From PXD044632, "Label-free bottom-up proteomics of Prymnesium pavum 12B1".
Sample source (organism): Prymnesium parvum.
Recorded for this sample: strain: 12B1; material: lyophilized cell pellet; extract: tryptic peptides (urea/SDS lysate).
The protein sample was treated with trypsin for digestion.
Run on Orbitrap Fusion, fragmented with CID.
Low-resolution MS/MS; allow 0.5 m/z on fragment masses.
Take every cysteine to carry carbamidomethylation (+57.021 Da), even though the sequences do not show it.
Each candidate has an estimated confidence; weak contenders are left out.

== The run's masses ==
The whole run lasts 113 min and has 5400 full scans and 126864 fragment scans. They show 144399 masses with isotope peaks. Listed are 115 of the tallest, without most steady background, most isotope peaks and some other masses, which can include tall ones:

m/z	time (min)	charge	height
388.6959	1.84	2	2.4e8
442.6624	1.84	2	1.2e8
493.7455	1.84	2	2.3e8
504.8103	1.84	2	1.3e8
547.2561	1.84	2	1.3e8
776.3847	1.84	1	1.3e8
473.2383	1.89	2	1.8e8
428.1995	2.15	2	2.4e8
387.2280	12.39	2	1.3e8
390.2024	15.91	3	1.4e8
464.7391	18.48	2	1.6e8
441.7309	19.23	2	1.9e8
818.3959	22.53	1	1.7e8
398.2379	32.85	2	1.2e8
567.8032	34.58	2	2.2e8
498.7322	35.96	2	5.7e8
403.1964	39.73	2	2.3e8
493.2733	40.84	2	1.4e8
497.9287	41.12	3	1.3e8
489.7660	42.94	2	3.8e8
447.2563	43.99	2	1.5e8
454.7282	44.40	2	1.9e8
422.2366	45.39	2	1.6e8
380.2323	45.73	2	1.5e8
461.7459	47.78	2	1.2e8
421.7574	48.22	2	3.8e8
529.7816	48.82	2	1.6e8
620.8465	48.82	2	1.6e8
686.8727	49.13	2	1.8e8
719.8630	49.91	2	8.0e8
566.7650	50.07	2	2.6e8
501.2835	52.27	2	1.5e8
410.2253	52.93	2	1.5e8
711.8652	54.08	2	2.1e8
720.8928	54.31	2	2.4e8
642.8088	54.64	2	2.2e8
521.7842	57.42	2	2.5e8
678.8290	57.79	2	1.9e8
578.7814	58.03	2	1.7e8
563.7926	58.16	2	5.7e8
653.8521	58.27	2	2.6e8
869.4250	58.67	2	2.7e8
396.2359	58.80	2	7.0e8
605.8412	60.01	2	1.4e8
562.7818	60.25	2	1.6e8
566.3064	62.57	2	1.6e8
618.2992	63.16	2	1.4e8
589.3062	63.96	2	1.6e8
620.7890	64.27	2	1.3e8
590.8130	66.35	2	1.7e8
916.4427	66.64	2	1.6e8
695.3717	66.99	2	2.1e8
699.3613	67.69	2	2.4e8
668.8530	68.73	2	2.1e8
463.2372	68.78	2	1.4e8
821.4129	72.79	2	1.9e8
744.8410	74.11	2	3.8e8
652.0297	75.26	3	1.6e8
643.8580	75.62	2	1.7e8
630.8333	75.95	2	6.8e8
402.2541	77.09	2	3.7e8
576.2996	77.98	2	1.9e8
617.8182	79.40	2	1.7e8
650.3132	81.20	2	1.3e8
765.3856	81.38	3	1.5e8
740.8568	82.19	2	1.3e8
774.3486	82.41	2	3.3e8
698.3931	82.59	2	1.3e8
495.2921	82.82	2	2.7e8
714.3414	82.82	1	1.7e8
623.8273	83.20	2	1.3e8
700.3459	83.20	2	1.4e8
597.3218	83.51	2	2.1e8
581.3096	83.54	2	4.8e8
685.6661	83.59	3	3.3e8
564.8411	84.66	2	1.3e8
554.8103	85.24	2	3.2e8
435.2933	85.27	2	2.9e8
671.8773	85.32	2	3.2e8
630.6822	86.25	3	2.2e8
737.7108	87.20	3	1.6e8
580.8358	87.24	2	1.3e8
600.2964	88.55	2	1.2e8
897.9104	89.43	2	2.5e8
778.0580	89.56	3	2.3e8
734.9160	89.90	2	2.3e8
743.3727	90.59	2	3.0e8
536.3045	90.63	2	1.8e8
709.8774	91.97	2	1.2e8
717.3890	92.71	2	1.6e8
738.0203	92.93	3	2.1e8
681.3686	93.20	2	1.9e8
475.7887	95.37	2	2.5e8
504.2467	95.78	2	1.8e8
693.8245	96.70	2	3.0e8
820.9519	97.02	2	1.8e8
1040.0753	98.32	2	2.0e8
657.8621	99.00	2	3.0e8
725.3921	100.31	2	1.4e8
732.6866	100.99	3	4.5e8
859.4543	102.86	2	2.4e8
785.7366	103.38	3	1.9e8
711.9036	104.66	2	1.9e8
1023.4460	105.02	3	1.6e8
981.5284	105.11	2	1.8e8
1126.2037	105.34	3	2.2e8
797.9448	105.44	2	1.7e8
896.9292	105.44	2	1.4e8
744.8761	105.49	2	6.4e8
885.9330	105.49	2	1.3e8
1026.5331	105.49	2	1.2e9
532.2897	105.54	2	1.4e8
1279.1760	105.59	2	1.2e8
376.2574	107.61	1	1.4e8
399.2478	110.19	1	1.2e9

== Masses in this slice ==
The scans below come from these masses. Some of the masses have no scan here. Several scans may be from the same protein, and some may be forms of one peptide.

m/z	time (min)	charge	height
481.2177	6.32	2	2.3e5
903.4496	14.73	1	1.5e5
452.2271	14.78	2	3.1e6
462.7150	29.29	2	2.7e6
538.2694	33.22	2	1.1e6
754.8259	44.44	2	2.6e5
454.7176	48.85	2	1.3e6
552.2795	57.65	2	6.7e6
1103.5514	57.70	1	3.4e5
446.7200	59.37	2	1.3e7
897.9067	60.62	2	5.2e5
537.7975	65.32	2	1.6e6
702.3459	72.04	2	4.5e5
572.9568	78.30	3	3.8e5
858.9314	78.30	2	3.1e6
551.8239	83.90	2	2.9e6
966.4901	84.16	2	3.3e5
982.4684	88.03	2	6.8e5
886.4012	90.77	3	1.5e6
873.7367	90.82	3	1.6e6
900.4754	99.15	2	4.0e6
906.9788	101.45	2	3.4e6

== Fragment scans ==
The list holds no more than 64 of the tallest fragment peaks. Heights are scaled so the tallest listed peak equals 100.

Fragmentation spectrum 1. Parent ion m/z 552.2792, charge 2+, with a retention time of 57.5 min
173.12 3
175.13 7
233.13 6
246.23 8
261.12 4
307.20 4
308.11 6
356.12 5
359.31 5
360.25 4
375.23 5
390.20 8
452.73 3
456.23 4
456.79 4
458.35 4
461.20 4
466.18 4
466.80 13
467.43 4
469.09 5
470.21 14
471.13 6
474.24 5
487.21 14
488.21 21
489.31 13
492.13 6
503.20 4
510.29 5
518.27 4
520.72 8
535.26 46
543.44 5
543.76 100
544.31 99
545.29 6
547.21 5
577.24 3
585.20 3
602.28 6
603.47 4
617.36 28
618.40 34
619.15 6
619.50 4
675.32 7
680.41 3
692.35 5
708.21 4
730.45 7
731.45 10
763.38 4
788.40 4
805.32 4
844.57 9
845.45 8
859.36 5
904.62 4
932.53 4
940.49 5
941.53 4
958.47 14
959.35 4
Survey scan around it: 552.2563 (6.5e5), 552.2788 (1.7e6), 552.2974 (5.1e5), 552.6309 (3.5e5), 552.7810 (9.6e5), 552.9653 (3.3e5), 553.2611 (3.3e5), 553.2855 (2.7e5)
Proposed peptides: {"GDSNIEEIVK": "firm, 99%"}
Interpreted peaks:
173.12  b2
246.23  y2
356.12  b4-H2O
359.31  y3
470.21  b5-NH3
487.21  b5
488.21  y4
543.76  precursor-H2O(2+)
617.36  y5
730.45  y6
844.57  y7
940.49  b9-NH3
941.53  b9-NH3 13C

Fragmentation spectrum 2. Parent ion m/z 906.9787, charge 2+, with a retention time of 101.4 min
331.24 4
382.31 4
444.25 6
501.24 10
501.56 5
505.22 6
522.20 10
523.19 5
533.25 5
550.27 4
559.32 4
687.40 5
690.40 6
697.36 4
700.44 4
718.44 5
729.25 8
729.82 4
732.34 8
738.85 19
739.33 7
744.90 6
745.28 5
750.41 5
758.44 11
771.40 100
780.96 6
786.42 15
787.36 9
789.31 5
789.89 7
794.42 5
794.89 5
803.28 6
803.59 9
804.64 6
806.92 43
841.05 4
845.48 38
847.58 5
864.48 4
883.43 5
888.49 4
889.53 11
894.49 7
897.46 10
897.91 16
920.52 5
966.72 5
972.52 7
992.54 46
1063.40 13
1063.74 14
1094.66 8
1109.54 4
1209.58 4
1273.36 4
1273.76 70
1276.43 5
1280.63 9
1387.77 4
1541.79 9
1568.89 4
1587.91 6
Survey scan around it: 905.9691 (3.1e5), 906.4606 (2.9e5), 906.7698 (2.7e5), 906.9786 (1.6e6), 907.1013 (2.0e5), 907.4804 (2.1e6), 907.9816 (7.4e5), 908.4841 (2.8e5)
Proposed peptides: {"LSAPGNPLAFSAQDIVGR": "firm, 99%"}
Interpreted peaks:
331.24  y3
444.25  y4
522.20  b6-H2O
559.32  y5
687.40  y6
732.34  b8-H2O
750.41  b8
758.44  y7
771.40  y15(2+)
803.59  b9-H2O
806.92  y16(2+)
845.48  y8
897.91  precursor-H2O(2+)
992.54  y9
1063.74  y10
1109.54  b12-NH3
1273.76  y12
1387.77  y13
1541.79  y15

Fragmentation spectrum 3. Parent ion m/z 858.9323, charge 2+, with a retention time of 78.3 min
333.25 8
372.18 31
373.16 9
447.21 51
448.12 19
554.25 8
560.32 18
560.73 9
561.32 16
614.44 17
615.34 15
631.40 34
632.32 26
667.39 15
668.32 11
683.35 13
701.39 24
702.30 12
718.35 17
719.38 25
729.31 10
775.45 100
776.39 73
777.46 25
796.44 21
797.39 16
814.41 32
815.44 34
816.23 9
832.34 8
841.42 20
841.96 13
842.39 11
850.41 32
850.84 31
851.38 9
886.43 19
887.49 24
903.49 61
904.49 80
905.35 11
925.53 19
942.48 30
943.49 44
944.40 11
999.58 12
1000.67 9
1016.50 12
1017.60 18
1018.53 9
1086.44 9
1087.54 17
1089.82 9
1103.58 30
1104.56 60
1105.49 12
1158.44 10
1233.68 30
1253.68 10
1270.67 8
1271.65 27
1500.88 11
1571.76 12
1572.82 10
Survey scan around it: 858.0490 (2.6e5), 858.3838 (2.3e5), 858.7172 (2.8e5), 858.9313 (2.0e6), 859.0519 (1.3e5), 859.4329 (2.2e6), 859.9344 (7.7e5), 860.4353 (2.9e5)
Proposed peptides: {"IEELESLQGSAINDAK": "firm, 99%"}
Interpreted peaks:
333.25  y3
372.18  b3
373.16  b3 13C
447.21  y4
448.12  y4 13C
560.32  y5
614.44  b5
631.40  y6
683.35  b6-H2O
701.39  b6
702.30  b6 13C
718.35  y7
775.45  y8
796.44  b7-H2O
814.41  b7
850.41  precursor-H2O(2+)
850.84  precursor-NH3(2+)
886.43  y9-NH3
903.49  y9
925.53  b8-NH3
942.48  b8
999.58  b9
1000.67  b9 13C
1016.50  y10
1086.44  b10
1103.58  y11
1253.68  b12-NH3
1270.67  b12

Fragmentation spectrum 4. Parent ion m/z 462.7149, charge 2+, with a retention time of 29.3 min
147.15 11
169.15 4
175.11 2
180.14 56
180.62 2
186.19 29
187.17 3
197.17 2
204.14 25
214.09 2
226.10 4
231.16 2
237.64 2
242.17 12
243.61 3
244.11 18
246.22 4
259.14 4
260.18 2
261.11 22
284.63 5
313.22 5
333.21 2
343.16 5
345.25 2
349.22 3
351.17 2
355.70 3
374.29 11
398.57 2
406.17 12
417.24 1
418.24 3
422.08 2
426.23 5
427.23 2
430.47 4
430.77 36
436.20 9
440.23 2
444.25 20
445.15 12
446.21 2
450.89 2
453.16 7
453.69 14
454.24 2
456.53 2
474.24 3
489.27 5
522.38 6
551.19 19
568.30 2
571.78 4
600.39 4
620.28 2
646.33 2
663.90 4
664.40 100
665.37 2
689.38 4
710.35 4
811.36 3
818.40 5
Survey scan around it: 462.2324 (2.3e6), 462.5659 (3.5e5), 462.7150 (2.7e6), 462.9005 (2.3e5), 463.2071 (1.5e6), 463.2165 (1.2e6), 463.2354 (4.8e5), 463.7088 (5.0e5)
Proposed peptides: {"LM(+15.99)LDNM(+15.99)R": "firm, 99%"}
Interpreted peaks:
175.11  y1
244.11  b2-NH3
261.11  b2
374.29  b3
406.17  y6(2+)
418.24  y3-H2O
436.20  y3
453.69  precursor-H2O(2+)
489.27  b4
551.19  y4
664.40  y5
665.37  y5 13C
811.36  y6

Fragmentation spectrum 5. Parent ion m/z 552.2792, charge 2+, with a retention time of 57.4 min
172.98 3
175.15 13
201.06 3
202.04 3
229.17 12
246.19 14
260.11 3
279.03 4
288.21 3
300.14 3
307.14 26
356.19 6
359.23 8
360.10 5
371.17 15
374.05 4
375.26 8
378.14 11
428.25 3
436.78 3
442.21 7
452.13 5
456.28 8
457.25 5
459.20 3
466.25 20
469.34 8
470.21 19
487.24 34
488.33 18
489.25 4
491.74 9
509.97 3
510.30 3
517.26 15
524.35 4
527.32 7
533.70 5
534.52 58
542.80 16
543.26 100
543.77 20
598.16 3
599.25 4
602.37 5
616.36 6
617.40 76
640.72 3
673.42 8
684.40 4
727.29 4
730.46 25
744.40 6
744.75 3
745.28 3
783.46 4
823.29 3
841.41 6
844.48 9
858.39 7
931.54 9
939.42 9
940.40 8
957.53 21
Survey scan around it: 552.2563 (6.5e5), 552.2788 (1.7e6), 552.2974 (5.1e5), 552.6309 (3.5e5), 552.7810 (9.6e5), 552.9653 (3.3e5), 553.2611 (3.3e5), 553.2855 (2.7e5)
Same precursor as scan 1 and at about the same time. Recurring here: that scan's b2, b5, y2, y3, y4, y5, y6 and y7.
Proposed peptides: {"GDSNIEEIVK": "firm, 99%"}
Interpreted peaks:
172.98  b2
229.17  y2-NH3
246.19  y2
260.11  b3
356.19  b4-H2O
359.23  y3
459.20  a5
466.25  y8(2+)
470.21  b5-NH3
487.24  b5
488.33  y4
489.25  y4 13C
543.26  precursor-H2O(2+)
599.25  b6-NH3
616.36  b6
617.40  y5
727.29  b7-H2O
730.46  y6
745.28  b7
841.41  b8-NH3
844.48  y7
858.39  b8
931.54  y8
939.42  b9-H2O
957.53  b9

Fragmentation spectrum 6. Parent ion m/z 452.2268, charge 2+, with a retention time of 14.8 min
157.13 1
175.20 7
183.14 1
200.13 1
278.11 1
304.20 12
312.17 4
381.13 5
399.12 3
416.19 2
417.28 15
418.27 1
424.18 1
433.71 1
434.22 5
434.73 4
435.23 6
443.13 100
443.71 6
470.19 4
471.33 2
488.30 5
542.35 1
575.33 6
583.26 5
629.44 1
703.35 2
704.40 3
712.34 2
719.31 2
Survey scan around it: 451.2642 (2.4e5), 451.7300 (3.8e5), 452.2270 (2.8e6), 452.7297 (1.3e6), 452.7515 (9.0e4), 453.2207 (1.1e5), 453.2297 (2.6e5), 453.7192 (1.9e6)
Proposed peptides: {"QAESAIER": "firm, 99%"}
Interpreted peaks:
175.20  y1
304.20  y2
312.17  b3-NH3
416.19  b4
417.28  y3
418.27  y3 13C
443.13  precursor-H2O(2+)
470.19  b5-NH3
488.30  y4
575.33  y5
583.26  b6-NH3
704.40  y6

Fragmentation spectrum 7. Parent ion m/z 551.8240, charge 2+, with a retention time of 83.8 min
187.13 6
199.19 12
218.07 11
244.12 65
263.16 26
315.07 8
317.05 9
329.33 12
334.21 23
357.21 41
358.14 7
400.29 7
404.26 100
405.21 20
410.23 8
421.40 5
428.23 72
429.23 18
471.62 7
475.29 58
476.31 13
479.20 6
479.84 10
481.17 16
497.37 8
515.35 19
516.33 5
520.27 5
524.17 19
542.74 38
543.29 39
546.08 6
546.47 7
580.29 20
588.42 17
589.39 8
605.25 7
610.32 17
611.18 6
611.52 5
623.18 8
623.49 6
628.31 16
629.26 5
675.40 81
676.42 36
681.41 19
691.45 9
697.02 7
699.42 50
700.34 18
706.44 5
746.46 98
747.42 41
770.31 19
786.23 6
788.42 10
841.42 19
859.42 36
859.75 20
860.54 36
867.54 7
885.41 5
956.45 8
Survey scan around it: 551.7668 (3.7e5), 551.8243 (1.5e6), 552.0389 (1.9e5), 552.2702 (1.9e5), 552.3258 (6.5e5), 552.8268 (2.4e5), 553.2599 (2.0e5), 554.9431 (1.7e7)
Proposed peptides: {"SGVLASLASVAK": "firm, 99%"}
Interpreted peaks:
218.07  y2
244.12  b3
329.33  y7-H2O(2+) or a4
357.21  b4
358.14  b4 13C
400.29  a5
404.26  y4
405.21  y4 13C
410.23  b5-H2O
428.23  b5
429.23  b5 13C
475.29  y5
476.31  y5 13C
479.84  y10(2+)
497.37  b6-H2O
515.35  b6
516.33  b6 13C
543.29  precursor-H2O(2+)
588.42  y6
589.39  y6 13C
610.32  b7-H2O
611.18  b7-H2O 13C
628.31  b7
629.26  b7 13C
675.40  y7
676.42  y7 13C
681.41  b8-H2O
699.42  b8
700.34  b8 13C
746.46  y8
747.42  y8 13C
859.42  y9
867.54  b10-H2O
885.41  b10
956.45  b11

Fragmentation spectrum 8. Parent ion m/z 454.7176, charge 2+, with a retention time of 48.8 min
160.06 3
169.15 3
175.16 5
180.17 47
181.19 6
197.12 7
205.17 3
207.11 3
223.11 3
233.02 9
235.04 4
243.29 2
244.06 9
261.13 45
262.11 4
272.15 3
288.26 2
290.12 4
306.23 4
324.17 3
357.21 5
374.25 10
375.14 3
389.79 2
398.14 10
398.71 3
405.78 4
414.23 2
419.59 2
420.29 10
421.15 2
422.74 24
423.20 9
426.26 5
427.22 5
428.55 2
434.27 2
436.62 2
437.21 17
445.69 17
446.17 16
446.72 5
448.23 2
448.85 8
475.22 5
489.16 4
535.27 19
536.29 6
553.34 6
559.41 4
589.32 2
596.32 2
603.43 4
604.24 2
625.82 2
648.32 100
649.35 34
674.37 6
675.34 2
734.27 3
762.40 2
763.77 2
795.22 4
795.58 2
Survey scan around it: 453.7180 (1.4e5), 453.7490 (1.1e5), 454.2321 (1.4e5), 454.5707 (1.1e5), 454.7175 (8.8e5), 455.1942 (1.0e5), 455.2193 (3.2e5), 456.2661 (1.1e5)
Relative to scan 4, this peptide measures about 15.99 Da lighter. Recurring here: that scan's b2, b3 and y1. Shifted by that mass, divided by the ion's charge: scan 4's y3 to 420.29, y4 to 535.27, y5 to 648.32, y6(2+) to 398.14.
Proposed peptides: {"LM(+15.99)LDNMR": "firm, 99%"}
Interpreted peaks:
175.16  y1
233.02  a2
261.13  b2
288.26  y2-H2O
306.23  y2
374.25  b3
375.14  b3 13C
398.14  y6(2+)
420.29  y3
421.15  y3 13C
445.69  precursor-H2O(2+)
535.27  y4
536.29  y4 13C
603.43  b5
648.32  y5
649.35  y5 13C
734.27  b6

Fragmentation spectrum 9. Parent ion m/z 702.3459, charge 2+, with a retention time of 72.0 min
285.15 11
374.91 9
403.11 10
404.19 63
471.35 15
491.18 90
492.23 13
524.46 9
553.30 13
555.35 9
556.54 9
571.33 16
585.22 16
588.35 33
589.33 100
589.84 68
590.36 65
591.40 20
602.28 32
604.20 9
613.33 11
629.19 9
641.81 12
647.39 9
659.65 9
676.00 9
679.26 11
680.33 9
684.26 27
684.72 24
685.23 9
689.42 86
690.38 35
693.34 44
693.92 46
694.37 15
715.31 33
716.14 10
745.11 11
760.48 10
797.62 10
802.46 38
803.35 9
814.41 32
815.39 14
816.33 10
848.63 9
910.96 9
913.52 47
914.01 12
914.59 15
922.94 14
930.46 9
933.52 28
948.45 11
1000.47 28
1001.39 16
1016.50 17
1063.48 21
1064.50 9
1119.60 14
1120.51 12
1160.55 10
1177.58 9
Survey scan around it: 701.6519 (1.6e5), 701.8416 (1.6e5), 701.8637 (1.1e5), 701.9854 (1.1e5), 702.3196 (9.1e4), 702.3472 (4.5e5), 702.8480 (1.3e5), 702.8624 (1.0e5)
Proposed peptides: {"ANVDAMIVVSNDR": "firm, 99%"}
Interpreted peaks:
285.15  b3
404.19  y3
471.35  b5
491.18  y4
492.23  y4 13C
585.22  b6-NH3
602.28  b6
689.42  y6
690.38  y6 13C
693.34  precursor-H2O(2+)
715.31  b7
716.14  b7 13C
802.46  y7
803.35  y7 13C
814.41  b8
815.39  b8 13C
913.52  b9
933.52  y8
1000.47  b10
1001.39  b10 13C
1119.60  y10
1120.51  y10 13C

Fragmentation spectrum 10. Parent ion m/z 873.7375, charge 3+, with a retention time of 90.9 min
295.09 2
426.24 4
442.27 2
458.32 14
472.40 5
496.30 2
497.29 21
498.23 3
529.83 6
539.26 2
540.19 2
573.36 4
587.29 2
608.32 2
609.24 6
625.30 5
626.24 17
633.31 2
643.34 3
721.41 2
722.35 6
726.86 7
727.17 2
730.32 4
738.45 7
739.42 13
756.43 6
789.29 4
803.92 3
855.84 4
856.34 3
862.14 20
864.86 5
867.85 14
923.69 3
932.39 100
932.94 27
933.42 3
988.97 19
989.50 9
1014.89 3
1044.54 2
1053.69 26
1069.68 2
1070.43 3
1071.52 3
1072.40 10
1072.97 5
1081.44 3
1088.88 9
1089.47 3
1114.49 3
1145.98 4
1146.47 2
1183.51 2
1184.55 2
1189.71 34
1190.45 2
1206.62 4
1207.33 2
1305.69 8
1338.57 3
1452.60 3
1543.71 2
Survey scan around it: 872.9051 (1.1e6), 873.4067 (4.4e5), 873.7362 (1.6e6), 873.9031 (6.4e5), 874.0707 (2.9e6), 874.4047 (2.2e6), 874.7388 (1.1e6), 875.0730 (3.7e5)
Proposed peptides: {"QLSNAELPCFGNDDDRVDDLAVR": "firm, 99%"}
Interpreted peaks:
426.24  b4-NH3
458.32  y4
472.40  y8(2+)
497.29  b5-NH3
498.23  b5-NH3 13C
529.83  y9(2+)
573.36  y5
587.29  y10(2+)
609.24  b11(2+)
625.30  b6-H2O
626.24  b6-NH3
643.34  b6
730.32  y13(2+)
738.45  b7-H2O
739.42  b7-NH3
756.43  b7
803.92  y14(2+)
867.85  precursor-H2O(3+)
932.39  y16(2+)
988.97  y17(2+)
1053.69  y18(2+)
1072.40  b19-H2O(2+)
1081.44  b19(2+)
1088.88  y19(2+)
1145.98  y20(2+)
1189.71  y21(2+)
1543.71  b14-H2O

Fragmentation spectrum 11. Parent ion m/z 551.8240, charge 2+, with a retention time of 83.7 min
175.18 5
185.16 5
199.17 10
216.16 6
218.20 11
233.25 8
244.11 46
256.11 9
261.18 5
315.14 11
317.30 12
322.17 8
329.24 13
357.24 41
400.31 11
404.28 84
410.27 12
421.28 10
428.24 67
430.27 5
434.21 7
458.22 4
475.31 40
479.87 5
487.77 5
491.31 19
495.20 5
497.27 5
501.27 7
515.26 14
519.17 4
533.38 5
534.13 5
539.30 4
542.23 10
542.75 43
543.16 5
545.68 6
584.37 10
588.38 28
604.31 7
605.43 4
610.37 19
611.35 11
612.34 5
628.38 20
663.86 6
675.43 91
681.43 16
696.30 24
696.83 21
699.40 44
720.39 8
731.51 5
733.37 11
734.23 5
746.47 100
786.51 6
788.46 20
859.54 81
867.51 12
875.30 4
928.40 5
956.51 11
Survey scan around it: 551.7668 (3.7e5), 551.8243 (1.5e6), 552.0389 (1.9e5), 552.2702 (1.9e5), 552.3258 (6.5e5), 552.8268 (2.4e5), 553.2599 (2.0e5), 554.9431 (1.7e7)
The same precursor as scan 7 and at about the same time. The peaks in common include that scan's y2, y4, y5, y6, y7, y8, y9 and y10(2+).
Proposed peptides: {"SGVLASLASVAK": "firm, 99%"}
Interpreted peaks:
216.16  a3
218.20  y2
244.11  b3
317.30  y3
329.24  a4
357.24  b4
400.31  a5
404.28  y4
410.27  b5-H2O
421.28  y9-H2O(2+)
428.24  b5
430.27  y9(2+)
458.22  y5-NH3
475.31  y5
479.87  y10(2+)
497.27  b6-H2O
515.26  b6
542.75  precursor-H2O(2+)
588.38  y6
610.37  b7-H2O
628.38  b7
675.43  y7
681.43  b8-H2O
699.40  b8
746.47  y8
786.51  b9
859.54  y9
867.51  b10-H2O
956.51  b11

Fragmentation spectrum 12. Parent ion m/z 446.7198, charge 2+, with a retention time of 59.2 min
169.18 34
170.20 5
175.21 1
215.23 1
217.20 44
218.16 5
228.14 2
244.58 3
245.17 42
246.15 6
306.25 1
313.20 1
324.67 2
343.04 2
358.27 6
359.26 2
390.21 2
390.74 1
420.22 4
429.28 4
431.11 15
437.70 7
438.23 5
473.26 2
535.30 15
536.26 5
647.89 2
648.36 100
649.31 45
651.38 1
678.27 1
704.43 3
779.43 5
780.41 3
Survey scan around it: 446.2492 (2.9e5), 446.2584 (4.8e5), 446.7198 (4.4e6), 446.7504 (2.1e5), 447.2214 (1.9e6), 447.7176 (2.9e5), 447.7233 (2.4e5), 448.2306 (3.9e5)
Relative to scan 8, this peptide measures about 16.00 Da lighter. Recurring here: scan 8's y1, y3, y4 and y5. Shifted by that mass: that scan's b2 to 245.17, b3 to 358.27.
Proposed peptides: {"LMLDNMR": "firm, 99%"}
Interpreted peaks:
175.21  y1
217.20  a2
245.17  b2
358.27  b3
359.26  b3 13C
420.22  y3
437.70  precursor-H2O(2+)
473.26  b4
535.30  y4
536.26  y4 13C
648.36  y5
649.31  y5 13C
779.43  y6
780.41  y6 13C

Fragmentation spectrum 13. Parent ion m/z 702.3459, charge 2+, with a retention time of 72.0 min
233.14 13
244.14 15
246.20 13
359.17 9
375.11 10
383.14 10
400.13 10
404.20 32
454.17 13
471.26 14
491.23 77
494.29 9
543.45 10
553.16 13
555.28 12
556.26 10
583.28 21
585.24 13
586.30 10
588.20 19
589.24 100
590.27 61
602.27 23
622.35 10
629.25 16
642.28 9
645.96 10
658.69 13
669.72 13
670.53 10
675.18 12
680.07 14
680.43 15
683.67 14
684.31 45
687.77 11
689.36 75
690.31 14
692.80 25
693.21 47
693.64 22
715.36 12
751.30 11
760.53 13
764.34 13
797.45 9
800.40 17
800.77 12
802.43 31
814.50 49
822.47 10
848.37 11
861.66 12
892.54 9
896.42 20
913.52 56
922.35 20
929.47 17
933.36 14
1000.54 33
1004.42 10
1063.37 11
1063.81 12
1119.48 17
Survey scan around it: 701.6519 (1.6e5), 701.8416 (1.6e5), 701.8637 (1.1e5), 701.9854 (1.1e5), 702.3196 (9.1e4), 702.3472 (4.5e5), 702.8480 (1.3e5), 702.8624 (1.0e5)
The same precursor as scan 9 and at about the same time. Recurring here: scan 9's b9, b10, y3, y4, y6, y7, y8 and y10.
Proposed peptides: {"ANVDAMIVVSNDR": "firm, 99%"}
Interpreted peaks:
383.14  b4-NH3
400.13  b4
404.20  y3
454.17  b5-NH3
471.26  b5
491.23  y4
585.24  b6-NH3
602.27  b6
689.36  y6
690.31  y6 13C
693.21  precursor-H2O(2+)
715.36  b7
797.45  b8-NH3
802.43  y7
814.50  b8
896.42  b9-NH3
913.52  b9
933.36  y8
1000.54  b10
1004.42  y9
1119.48  y10

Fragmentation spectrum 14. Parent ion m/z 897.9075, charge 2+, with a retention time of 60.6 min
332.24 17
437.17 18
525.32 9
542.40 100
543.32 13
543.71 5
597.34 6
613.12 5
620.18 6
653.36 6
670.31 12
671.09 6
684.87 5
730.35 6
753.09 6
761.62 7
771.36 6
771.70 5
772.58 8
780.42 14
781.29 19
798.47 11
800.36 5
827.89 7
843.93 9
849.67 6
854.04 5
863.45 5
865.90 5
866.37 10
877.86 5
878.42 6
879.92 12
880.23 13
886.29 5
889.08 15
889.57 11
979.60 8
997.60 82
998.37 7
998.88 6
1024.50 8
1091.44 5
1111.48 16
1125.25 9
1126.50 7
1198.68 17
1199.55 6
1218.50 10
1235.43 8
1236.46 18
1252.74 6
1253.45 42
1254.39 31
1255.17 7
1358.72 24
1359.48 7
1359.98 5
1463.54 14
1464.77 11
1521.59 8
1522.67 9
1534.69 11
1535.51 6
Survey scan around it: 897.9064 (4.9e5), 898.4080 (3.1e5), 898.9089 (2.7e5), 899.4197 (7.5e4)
Proposed peptides: {"CLYCSNPETQPLANK": "firm, 99%"}
Interpreted peaks:
332.24  y3
437.17  b3
525.32  y5-NH3
542.40  y5
543.32  y5 13C
597.34  b4
653.36  y6-NH3
670.31  y6
761.62  y13(2+)
771.36  y7
780.42  b6-H2O
781.29  b6-NH3
798.47  b6
878.42  b7-NH3
889.08  precursor-H2O(2+)
979.60  y9-H2O
997.60  y9
1024.50  b8
1111.48  y10
1125.25  b9
1198.68  y11
1199.55  y11 13C
1235.43  b10-H2O
1236.46  b10-NH3
1253.45  b10
1254.39  b10 13C
1358.72  y12
1463.54  b12
1521.59  y13
1522.67  y13 13C
1534.69  b13
1535.51  b13 13C

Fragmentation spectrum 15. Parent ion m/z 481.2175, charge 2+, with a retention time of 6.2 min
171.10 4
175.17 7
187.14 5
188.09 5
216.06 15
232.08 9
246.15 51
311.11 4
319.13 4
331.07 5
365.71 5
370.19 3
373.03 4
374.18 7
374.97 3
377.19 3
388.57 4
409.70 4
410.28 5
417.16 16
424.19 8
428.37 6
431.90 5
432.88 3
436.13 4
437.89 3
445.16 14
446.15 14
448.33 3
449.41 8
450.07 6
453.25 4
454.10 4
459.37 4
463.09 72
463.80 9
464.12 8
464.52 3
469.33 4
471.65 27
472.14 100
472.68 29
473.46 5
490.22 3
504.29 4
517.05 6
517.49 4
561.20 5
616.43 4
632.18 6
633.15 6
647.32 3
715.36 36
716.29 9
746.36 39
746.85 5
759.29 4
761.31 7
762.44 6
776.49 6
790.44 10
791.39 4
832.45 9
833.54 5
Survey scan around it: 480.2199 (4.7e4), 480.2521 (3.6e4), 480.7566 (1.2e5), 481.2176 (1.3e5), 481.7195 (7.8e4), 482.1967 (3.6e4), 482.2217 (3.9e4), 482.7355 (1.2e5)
Proposed peptides: {"NTNDADVGR": "firm, 99%"}
Interpreted peaks:
175.17  y1
188.09  a2
216.06  b2
232.08  y2
331.07  y3
417.16  a4
424.19  y8(2+)
445.16  b4
446.15  y4
472.14  precursor-H2O(2+)
632.18  y6
746.36  y7
759.29  a8

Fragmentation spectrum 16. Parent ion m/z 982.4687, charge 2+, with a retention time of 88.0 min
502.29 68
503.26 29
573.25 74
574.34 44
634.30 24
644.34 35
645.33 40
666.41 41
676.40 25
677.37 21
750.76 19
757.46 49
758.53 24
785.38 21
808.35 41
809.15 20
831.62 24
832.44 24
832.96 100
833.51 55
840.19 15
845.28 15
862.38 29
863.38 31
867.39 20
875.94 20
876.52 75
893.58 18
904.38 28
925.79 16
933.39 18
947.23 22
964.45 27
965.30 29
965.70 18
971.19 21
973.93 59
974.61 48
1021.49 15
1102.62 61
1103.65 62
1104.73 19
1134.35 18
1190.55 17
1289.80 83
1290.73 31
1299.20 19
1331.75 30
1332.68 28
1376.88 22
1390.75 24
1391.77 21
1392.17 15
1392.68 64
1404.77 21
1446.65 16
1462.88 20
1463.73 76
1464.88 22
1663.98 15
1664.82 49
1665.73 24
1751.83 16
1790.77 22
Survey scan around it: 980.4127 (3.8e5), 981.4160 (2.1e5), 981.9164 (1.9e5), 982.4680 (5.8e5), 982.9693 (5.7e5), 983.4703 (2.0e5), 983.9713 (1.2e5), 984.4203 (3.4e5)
Proposed peptides: {"NVSPYDGEPTFLAAPTER": "firm, 99%"}
Interpreted peaks:
502.29  y4
503.26  y4 13C
573.25  y5
644.34  y6
645.33  y12(2+)
676.40  b6
757.46  y7
758.53  y7 13C
832.44  y15(2+)
845.28  b8-NH3
862.38  b8
875.94  y16(2+)
904.38  y8
1102.62  y10
1190.55  b11-NH3

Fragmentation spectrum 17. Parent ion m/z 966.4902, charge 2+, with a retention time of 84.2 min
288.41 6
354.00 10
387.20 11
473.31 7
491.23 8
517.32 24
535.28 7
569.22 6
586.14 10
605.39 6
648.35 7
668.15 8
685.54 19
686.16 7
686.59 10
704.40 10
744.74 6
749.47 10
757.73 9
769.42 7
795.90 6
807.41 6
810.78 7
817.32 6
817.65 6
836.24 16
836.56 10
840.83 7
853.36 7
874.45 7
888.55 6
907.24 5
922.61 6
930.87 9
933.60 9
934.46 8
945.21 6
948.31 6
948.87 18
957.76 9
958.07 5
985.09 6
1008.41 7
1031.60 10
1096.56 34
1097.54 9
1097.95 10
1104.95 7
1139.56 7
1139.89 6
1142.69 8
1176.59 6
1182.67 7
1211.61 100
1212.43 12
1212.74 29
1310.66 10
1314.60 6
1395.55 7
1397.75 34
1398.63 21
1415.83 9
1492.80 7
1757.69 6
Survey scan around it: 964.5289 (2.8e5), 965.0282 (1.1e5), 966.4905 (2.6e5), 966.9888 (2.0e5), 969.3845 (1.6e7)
Proposed peptides: {"ANYSVSVDPNEQQLVIR": "firm, 99%"}
Interpreted peaks:
387.20  y3
491.23  y8-H2O(2+)
517.32  b5-H2O
535.28  b5
704.40  b7-NH3
836.24  b8
930.87  y16(2+)
957.76  precursor-H2O(2+)
1096.56  y9
1097.54  y9 13C
1176.59  b11
1211.61  y10
1212.43  y10 13C
1310.66  y11
1397.75  y12
1398.63  y12 13C
1757.69  b16

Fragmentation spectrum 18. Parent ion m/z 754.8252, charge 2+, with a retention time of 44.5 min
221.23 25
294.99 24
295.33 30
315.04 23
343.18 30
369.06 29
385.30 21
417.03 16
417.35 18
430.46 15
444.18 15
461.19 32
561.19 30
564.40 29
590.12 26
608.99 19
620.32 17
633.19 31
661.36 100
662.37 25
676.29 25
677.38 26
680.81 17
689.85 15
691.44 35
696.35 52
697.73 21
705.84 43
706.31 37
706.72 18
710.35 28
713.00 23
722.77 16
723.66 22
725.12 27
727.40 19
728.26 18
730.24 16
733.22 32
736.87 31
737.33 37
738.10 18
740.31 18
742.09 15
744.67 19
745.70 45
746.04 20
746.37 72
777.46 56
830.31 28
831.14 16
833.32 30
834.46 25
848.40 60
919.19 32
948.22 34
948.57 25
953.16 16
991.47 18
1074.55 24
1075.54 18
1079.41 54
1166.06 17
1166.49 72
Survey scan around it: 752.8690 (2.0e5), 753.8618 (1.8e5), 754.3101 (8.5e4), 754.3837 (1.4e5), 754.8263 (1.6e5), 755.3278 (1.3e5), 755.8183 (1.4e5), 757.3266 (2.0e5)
Proposed peptides: {"GADVSMDTAAEEGGAK": "firm, 99%"}
Interpreted peaks:
315.04  a4 or y4-NH3
343.18  b4
417.35  y9(2+)
444.18  y5-NH3
461.19  y5
561.19  b6
590.12  y6
633.19  y13(2+)
661.36  y7
662.37  y7 13C
676.29  b7
745.70  precursor-H2O(2+)
777.46  b8
830.31  b9-H2O
831.14  b9-H2O 13C
833.32  y9
848.40  b9
919.19  b10
948.22  y10
1079.41  y11
1166.49  y12

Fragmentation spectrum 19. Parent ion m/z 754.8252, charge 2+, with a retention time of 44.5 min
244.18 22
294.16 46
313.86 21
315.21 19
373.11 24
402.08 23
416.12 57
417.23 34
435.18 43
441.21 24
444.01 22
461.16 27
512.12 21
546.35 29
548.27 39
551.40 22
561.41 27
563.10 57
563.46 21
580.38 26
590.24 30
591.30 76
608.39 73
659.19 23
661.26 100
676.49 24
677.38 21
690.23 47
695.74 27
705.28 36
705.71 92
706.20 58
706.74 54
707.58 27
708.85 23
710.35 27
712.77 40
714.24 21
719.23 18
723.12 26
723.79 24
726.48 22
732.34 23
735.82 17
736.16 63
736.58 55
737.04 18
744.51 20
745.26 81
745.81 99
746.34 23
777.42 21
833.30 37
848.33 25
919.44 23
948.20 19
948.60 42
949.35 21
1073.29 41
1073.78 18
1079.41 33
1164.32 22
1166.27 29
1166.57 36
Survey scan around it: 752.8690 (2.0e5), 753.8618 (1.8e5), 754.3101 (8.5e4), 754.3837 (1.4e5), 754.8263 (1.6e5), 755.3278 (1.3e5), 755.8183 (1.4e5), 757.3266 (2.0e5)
The same precursor as scan 18 and at about the same time. Recurring here: scan 18's b9, b10, y5, y6, y7, y9, y11 and y12.
Proposed peptides: {"GADVSMDTAAEEGGAK": "firm, 99%"}
Interpreted peaks:
244.18  b3
315.21  a4 or y4-NH3
402.08  a5
461.16  y5
590.24  y6
661.26  y7
726.48  y15(2+)
732.34  y8
745.81  precursor-H2O(2+)
777.42  b8
833.30  y9
848.33  b9
919.44  b10
1079.41  y11
1166.57  y12

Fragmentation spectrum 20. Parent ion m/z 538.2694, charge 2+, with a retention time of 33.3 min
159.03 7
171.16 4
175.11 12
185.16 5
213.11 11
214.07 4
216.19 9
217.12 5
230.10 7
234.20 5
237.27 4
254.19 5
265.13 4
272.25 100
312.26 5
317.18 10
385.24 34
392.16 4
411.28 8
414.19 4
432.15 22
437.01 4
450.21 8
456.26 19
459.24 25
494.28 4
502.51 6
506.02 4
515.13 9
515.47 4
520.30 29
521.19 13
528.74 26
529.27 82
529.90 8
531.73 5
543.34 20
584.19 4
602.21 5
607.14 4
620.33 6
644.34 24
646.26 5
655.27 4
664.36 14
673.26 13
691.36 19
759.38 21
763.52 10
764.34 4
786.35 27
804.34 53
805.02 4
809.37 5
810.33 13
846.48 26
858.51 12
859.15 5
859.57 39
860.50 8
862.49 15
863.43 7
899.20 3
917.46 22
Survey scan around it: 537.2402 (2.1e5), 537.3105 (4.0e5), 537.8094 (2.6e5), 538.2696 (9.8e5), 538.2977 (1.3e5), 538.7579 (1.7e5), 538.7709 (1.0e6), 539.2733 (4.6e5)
Proposed peptides: {"SAASDTSALPR": "firm, 99%"}
Interpreted peaks:
159.03  b2
175.11  y1
213.11  b3-NH3
230.10  b3
254.19  y2-H2O
272.25  y2
317.18  b4
385.24  y3
414.19  b5-H2O
432.15  b5
456.26  y4
459.24  y9(2+)
515.13  b6-H2O
529.27  precursor-H2O(2+)
543.34  y5
602.21  b7-H2O
620.33  b7
644.34  y6
673.26  b8-H2O
691.36  b8
759.38  y7
786.35  b9-H2O
804.34  b9
846.48  y8
917.46  y9

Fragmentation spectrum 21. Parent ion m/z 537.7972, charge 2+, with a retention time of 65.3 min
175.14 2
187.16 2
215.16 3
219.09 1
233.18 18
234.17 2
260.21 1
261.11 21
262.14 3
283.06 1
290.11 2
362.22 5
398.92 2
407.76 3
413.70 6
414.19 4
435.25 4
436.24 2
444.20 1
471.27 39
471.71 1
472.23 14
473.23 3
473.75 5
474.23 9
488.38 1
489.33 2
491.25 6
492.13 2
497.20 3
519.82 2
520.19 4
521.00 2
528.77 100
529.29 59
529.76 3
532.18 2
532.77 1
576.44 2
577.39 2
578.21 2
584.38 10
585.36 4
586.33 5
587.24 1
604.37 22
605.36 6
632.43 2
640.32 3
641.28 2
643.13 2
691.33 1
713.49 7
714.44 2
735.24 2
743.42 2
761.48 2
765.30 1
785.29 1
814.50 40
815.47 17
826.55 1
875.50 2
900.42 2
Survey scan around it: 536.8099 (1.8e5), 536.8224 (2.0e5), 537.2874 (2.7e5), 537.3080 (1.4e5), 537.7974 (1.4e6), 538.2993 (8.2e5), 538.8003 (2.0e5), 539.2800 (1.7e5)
Proposed peptides: {"IFTELPQAR": "firm, 99%"}
Interpreted peaks:
233.18  a2
261.11  b2
362.22  b3
407.76  y7(2+)
471.27  y4
474.23  b4-NH3
491.25  b4
492.13  b4 13C
528.77  precursor-H2O(2+)
584.38  y5
585.36  y5 13C
586.33  b5-H2O
587.24  b5-H2O 13C
604.37  b5
605.36  b5 13C
713.49  y6
714.44  y6 13C
814.50  y7
815.47  y7 13C
900.42  b8

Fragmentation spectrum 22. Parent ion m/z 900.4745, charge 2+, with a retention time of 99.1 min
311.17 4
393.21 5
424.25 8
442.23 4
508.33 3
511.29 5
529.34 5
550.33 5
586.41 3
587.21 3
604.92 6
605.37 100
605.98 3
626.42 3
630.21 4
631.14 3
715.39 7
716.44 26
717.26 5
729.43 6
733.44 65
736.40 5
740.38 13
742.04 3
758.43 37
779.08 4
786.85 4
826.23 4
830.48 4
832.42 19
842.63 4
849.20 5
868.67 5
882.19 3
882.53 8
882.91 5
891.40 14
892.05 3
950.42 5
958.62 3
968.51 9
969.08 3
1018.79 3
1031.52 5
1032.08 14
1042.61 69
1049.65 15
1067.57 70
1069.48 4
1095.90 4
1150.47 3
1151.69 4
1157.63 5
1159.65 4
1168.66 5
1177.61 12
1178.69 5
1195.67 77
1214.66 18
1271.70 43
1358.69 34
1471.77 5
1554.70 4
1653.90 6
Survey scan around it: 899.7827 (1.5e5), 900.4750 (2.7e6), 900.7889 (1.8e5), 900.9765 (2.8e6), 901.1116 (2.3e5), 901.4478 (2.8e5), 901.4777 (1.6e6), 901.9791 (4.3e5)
Proposed peptides: {"GGITLSGGDPLVQPDFVK": "firm, 99%"}
Interpreted peaks:
311.17  b4-H2O
393.21  y3
424.25  b5-H2O
442.23  b5
508.33  y4
511.29  b6-H2O
529.34  b6
586.41  b7
605.37  y5
715.39  y6-H2O
716.44  y6-NH3
717.26  y6-NH3 13C
733.44  y6
736.40  y14(2+)
740.38  b9-H2O
758.43  b9
786.85  y15(2+)
832.42  y7
891.40  precursor-H2O(2+)
950.42  b11-H2O
968.51  b11
1042.61  y9
1049.65  b12-H2O
1067.57  b12
1157.63  y10
1177.61  b13-H2O
1195.67  b13
1214.66  y11
1271.70  y12
1358.69  y13
1471.77  y14
1554.70  b16
1653.90  b17

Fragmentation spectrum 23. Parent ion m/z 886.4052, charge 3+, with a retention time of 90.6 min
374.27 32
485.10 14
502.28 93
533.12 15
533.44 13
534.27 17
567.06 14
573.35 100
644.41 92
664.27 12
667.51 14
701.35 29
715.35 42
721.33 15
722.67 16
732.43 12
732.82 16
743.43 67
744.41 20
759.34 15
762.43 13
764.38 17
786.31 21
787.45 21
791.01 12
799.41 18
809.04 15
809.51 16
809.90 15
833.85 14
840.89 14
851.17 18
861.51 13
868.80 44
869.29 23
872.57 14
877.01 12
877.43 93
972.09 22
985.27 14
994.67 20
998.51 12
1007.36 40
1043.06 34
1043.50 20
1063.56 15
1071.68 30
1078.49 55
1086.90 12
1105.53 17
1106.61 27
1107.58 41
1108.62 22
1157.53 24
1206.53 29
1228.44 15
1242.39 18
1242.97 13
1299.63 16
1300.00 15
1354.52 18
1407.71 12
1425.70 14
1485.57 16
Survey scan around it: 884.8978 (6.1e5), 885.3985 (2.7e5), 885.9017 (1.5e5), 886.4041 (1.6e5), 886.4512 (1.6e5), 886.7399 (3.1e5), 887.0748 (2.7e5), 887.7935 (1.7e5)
Proposed peptides: {"ETAAWEAQQAAAAGEAADEAAAAQQAR": "firm, 99%"}
Interpreted peaks:
374.27  y3
502.28  y4
573.35  y5
644.41  y6
715.35  y7
743.43  b15(2+)
759.34  b7
786.31  y17(2+) or y8
972.09  b20(2+)
998.51  b21-H2O(2+) or b9-NH3
1007.36  b21(2+)
1043.06  b22(2+)
1078.49  b23(2+)
1157.53  b11
1206.53  b25(2+)
1228.44  b12
1242.39  b26(2+)
1299.63  b13
1485.57  b15

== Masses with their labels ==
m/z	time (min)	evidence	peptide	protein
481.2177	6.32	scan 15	NTNDADVGR	Tyrosine--tRNA ligase (A0AB34K7N4)
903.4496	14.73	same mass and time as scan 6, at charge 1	QAESAIER	Cell division protein FtsZ (A0AB34JC20)
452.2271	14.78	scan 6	QAESAIER	Cell division protein FtsZ (A0AB34JC20)
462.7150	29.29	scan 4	LM(+15.99)LDNM(+15.99)R	Photosystem II 11 kDa protein (A0AB34JS57)
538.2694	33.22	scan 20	SAASDTSALPR	Tyrosine--tRNA ligase (A0AB34K7N4)
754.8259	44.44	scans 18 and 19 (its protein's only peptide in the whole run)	GADVSMDTAAEEGGAK	Mitochondrial mRNA-processing protein COX24 C-terminal domain-containing protein (A0AB34IDS4) (rests on one peptide)
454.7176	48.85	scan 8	LM(+15.99)LDNMR	Photosystem II 11 kDa protein (A0AB34JS57)
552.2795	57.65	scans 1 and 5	GDSNIEEIVK	Photosystem II 11 kDa protein (A0AB34JS57)
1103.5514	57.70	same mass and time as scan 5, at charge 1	GDSNIEEIVK	Photosystem II 11 kDa protein (A0AB34JS57)
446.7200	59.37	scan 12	LMLDNMR	Photosystem II 11 kDa protein (A0AB34JS57)
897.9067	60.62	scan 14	CLYCSNPETQPLANK	formate C-acetyltransferase (A0AB34IYG6)
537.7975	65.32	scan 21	IFTELPQAR	Tyrosine--tRNA ligase (A0AB34K7N4)
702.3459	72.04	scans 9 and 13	ANVDAMIVVSNDR	Cell division protein FtsZ (A0AB34JC20)
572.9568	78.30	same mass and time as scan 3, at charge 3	IEELESLQGSAINDAK	Tyrosine--tRNA ligase (A0AB34K7N4)
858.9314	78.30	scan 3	IEELESLQGSAINDAK	Tyrosine--tRNA ligase (A0AB34K7N4)
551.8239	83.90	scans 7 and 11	SGVLASLASVAK	formate C-acetyltransferase (A0AB34IYG6)
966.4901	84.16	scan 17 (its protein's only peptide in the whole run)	ANYSVSVDPNEQQLVIR	Protein DPCD (A0AB34J3K3) (rests on one peptide)
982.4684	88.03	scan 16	NVSPYDGEPTFLAAPTER	formate C-acetyltransferase (A0AB34IYG6)
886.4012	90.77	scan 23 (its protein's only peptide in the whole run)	ETAAWEAQQAAAAGEAADEAAAAQQAR	Nitric oxide synthase-interacting protein zinc-finger domain-containing protein (A0AB34IP50) (rests on one peptide)
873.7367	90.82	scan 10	QLSNAELPCFGNDDDRVDDLAVR	a variant or close relative of formate C-acetyltransferase (A0AB34IYG6)
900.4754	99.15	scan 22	GGITLSGGDPLVQPDFVK	formate C-acetyltransferase (A0AB34IYG6)
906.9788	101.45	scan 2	LSAPGNPLAFSAQDIVGR	formate C-acetyltransferase (A0AB34IYG6)

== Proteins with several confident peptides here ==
- Scans 1, 4, 5, 8 and 12: 2 peptides of Photosystem II 11 kDa protein (AB1Y20_019571, A0AB34JS57). These scans cover residues 81-87 and 95-104 of its 172 residues.
- Scans 2, 7, 10, 11, 14, 16 and 22: 6 peptides of formate C-acetyltransferase (AB1Y20_007677, A0AB34IYG6) or of its close relatives.
- Scans 3, 15, 20 and 21: 4 peptides of Tyrosine--tRNA ligase (AB1Y20_001405, A0AB34K7N4). These scans cover residues 321-329, 333-357 and 390-400 of its 480 residues.
- Scans 6, 9 and 13: 2 peptides of Cell division protein FtsZ (AB1Y20_002666, A0AB34JC20). These scans cover residues 185-192 and 195-207 of its 356 residues.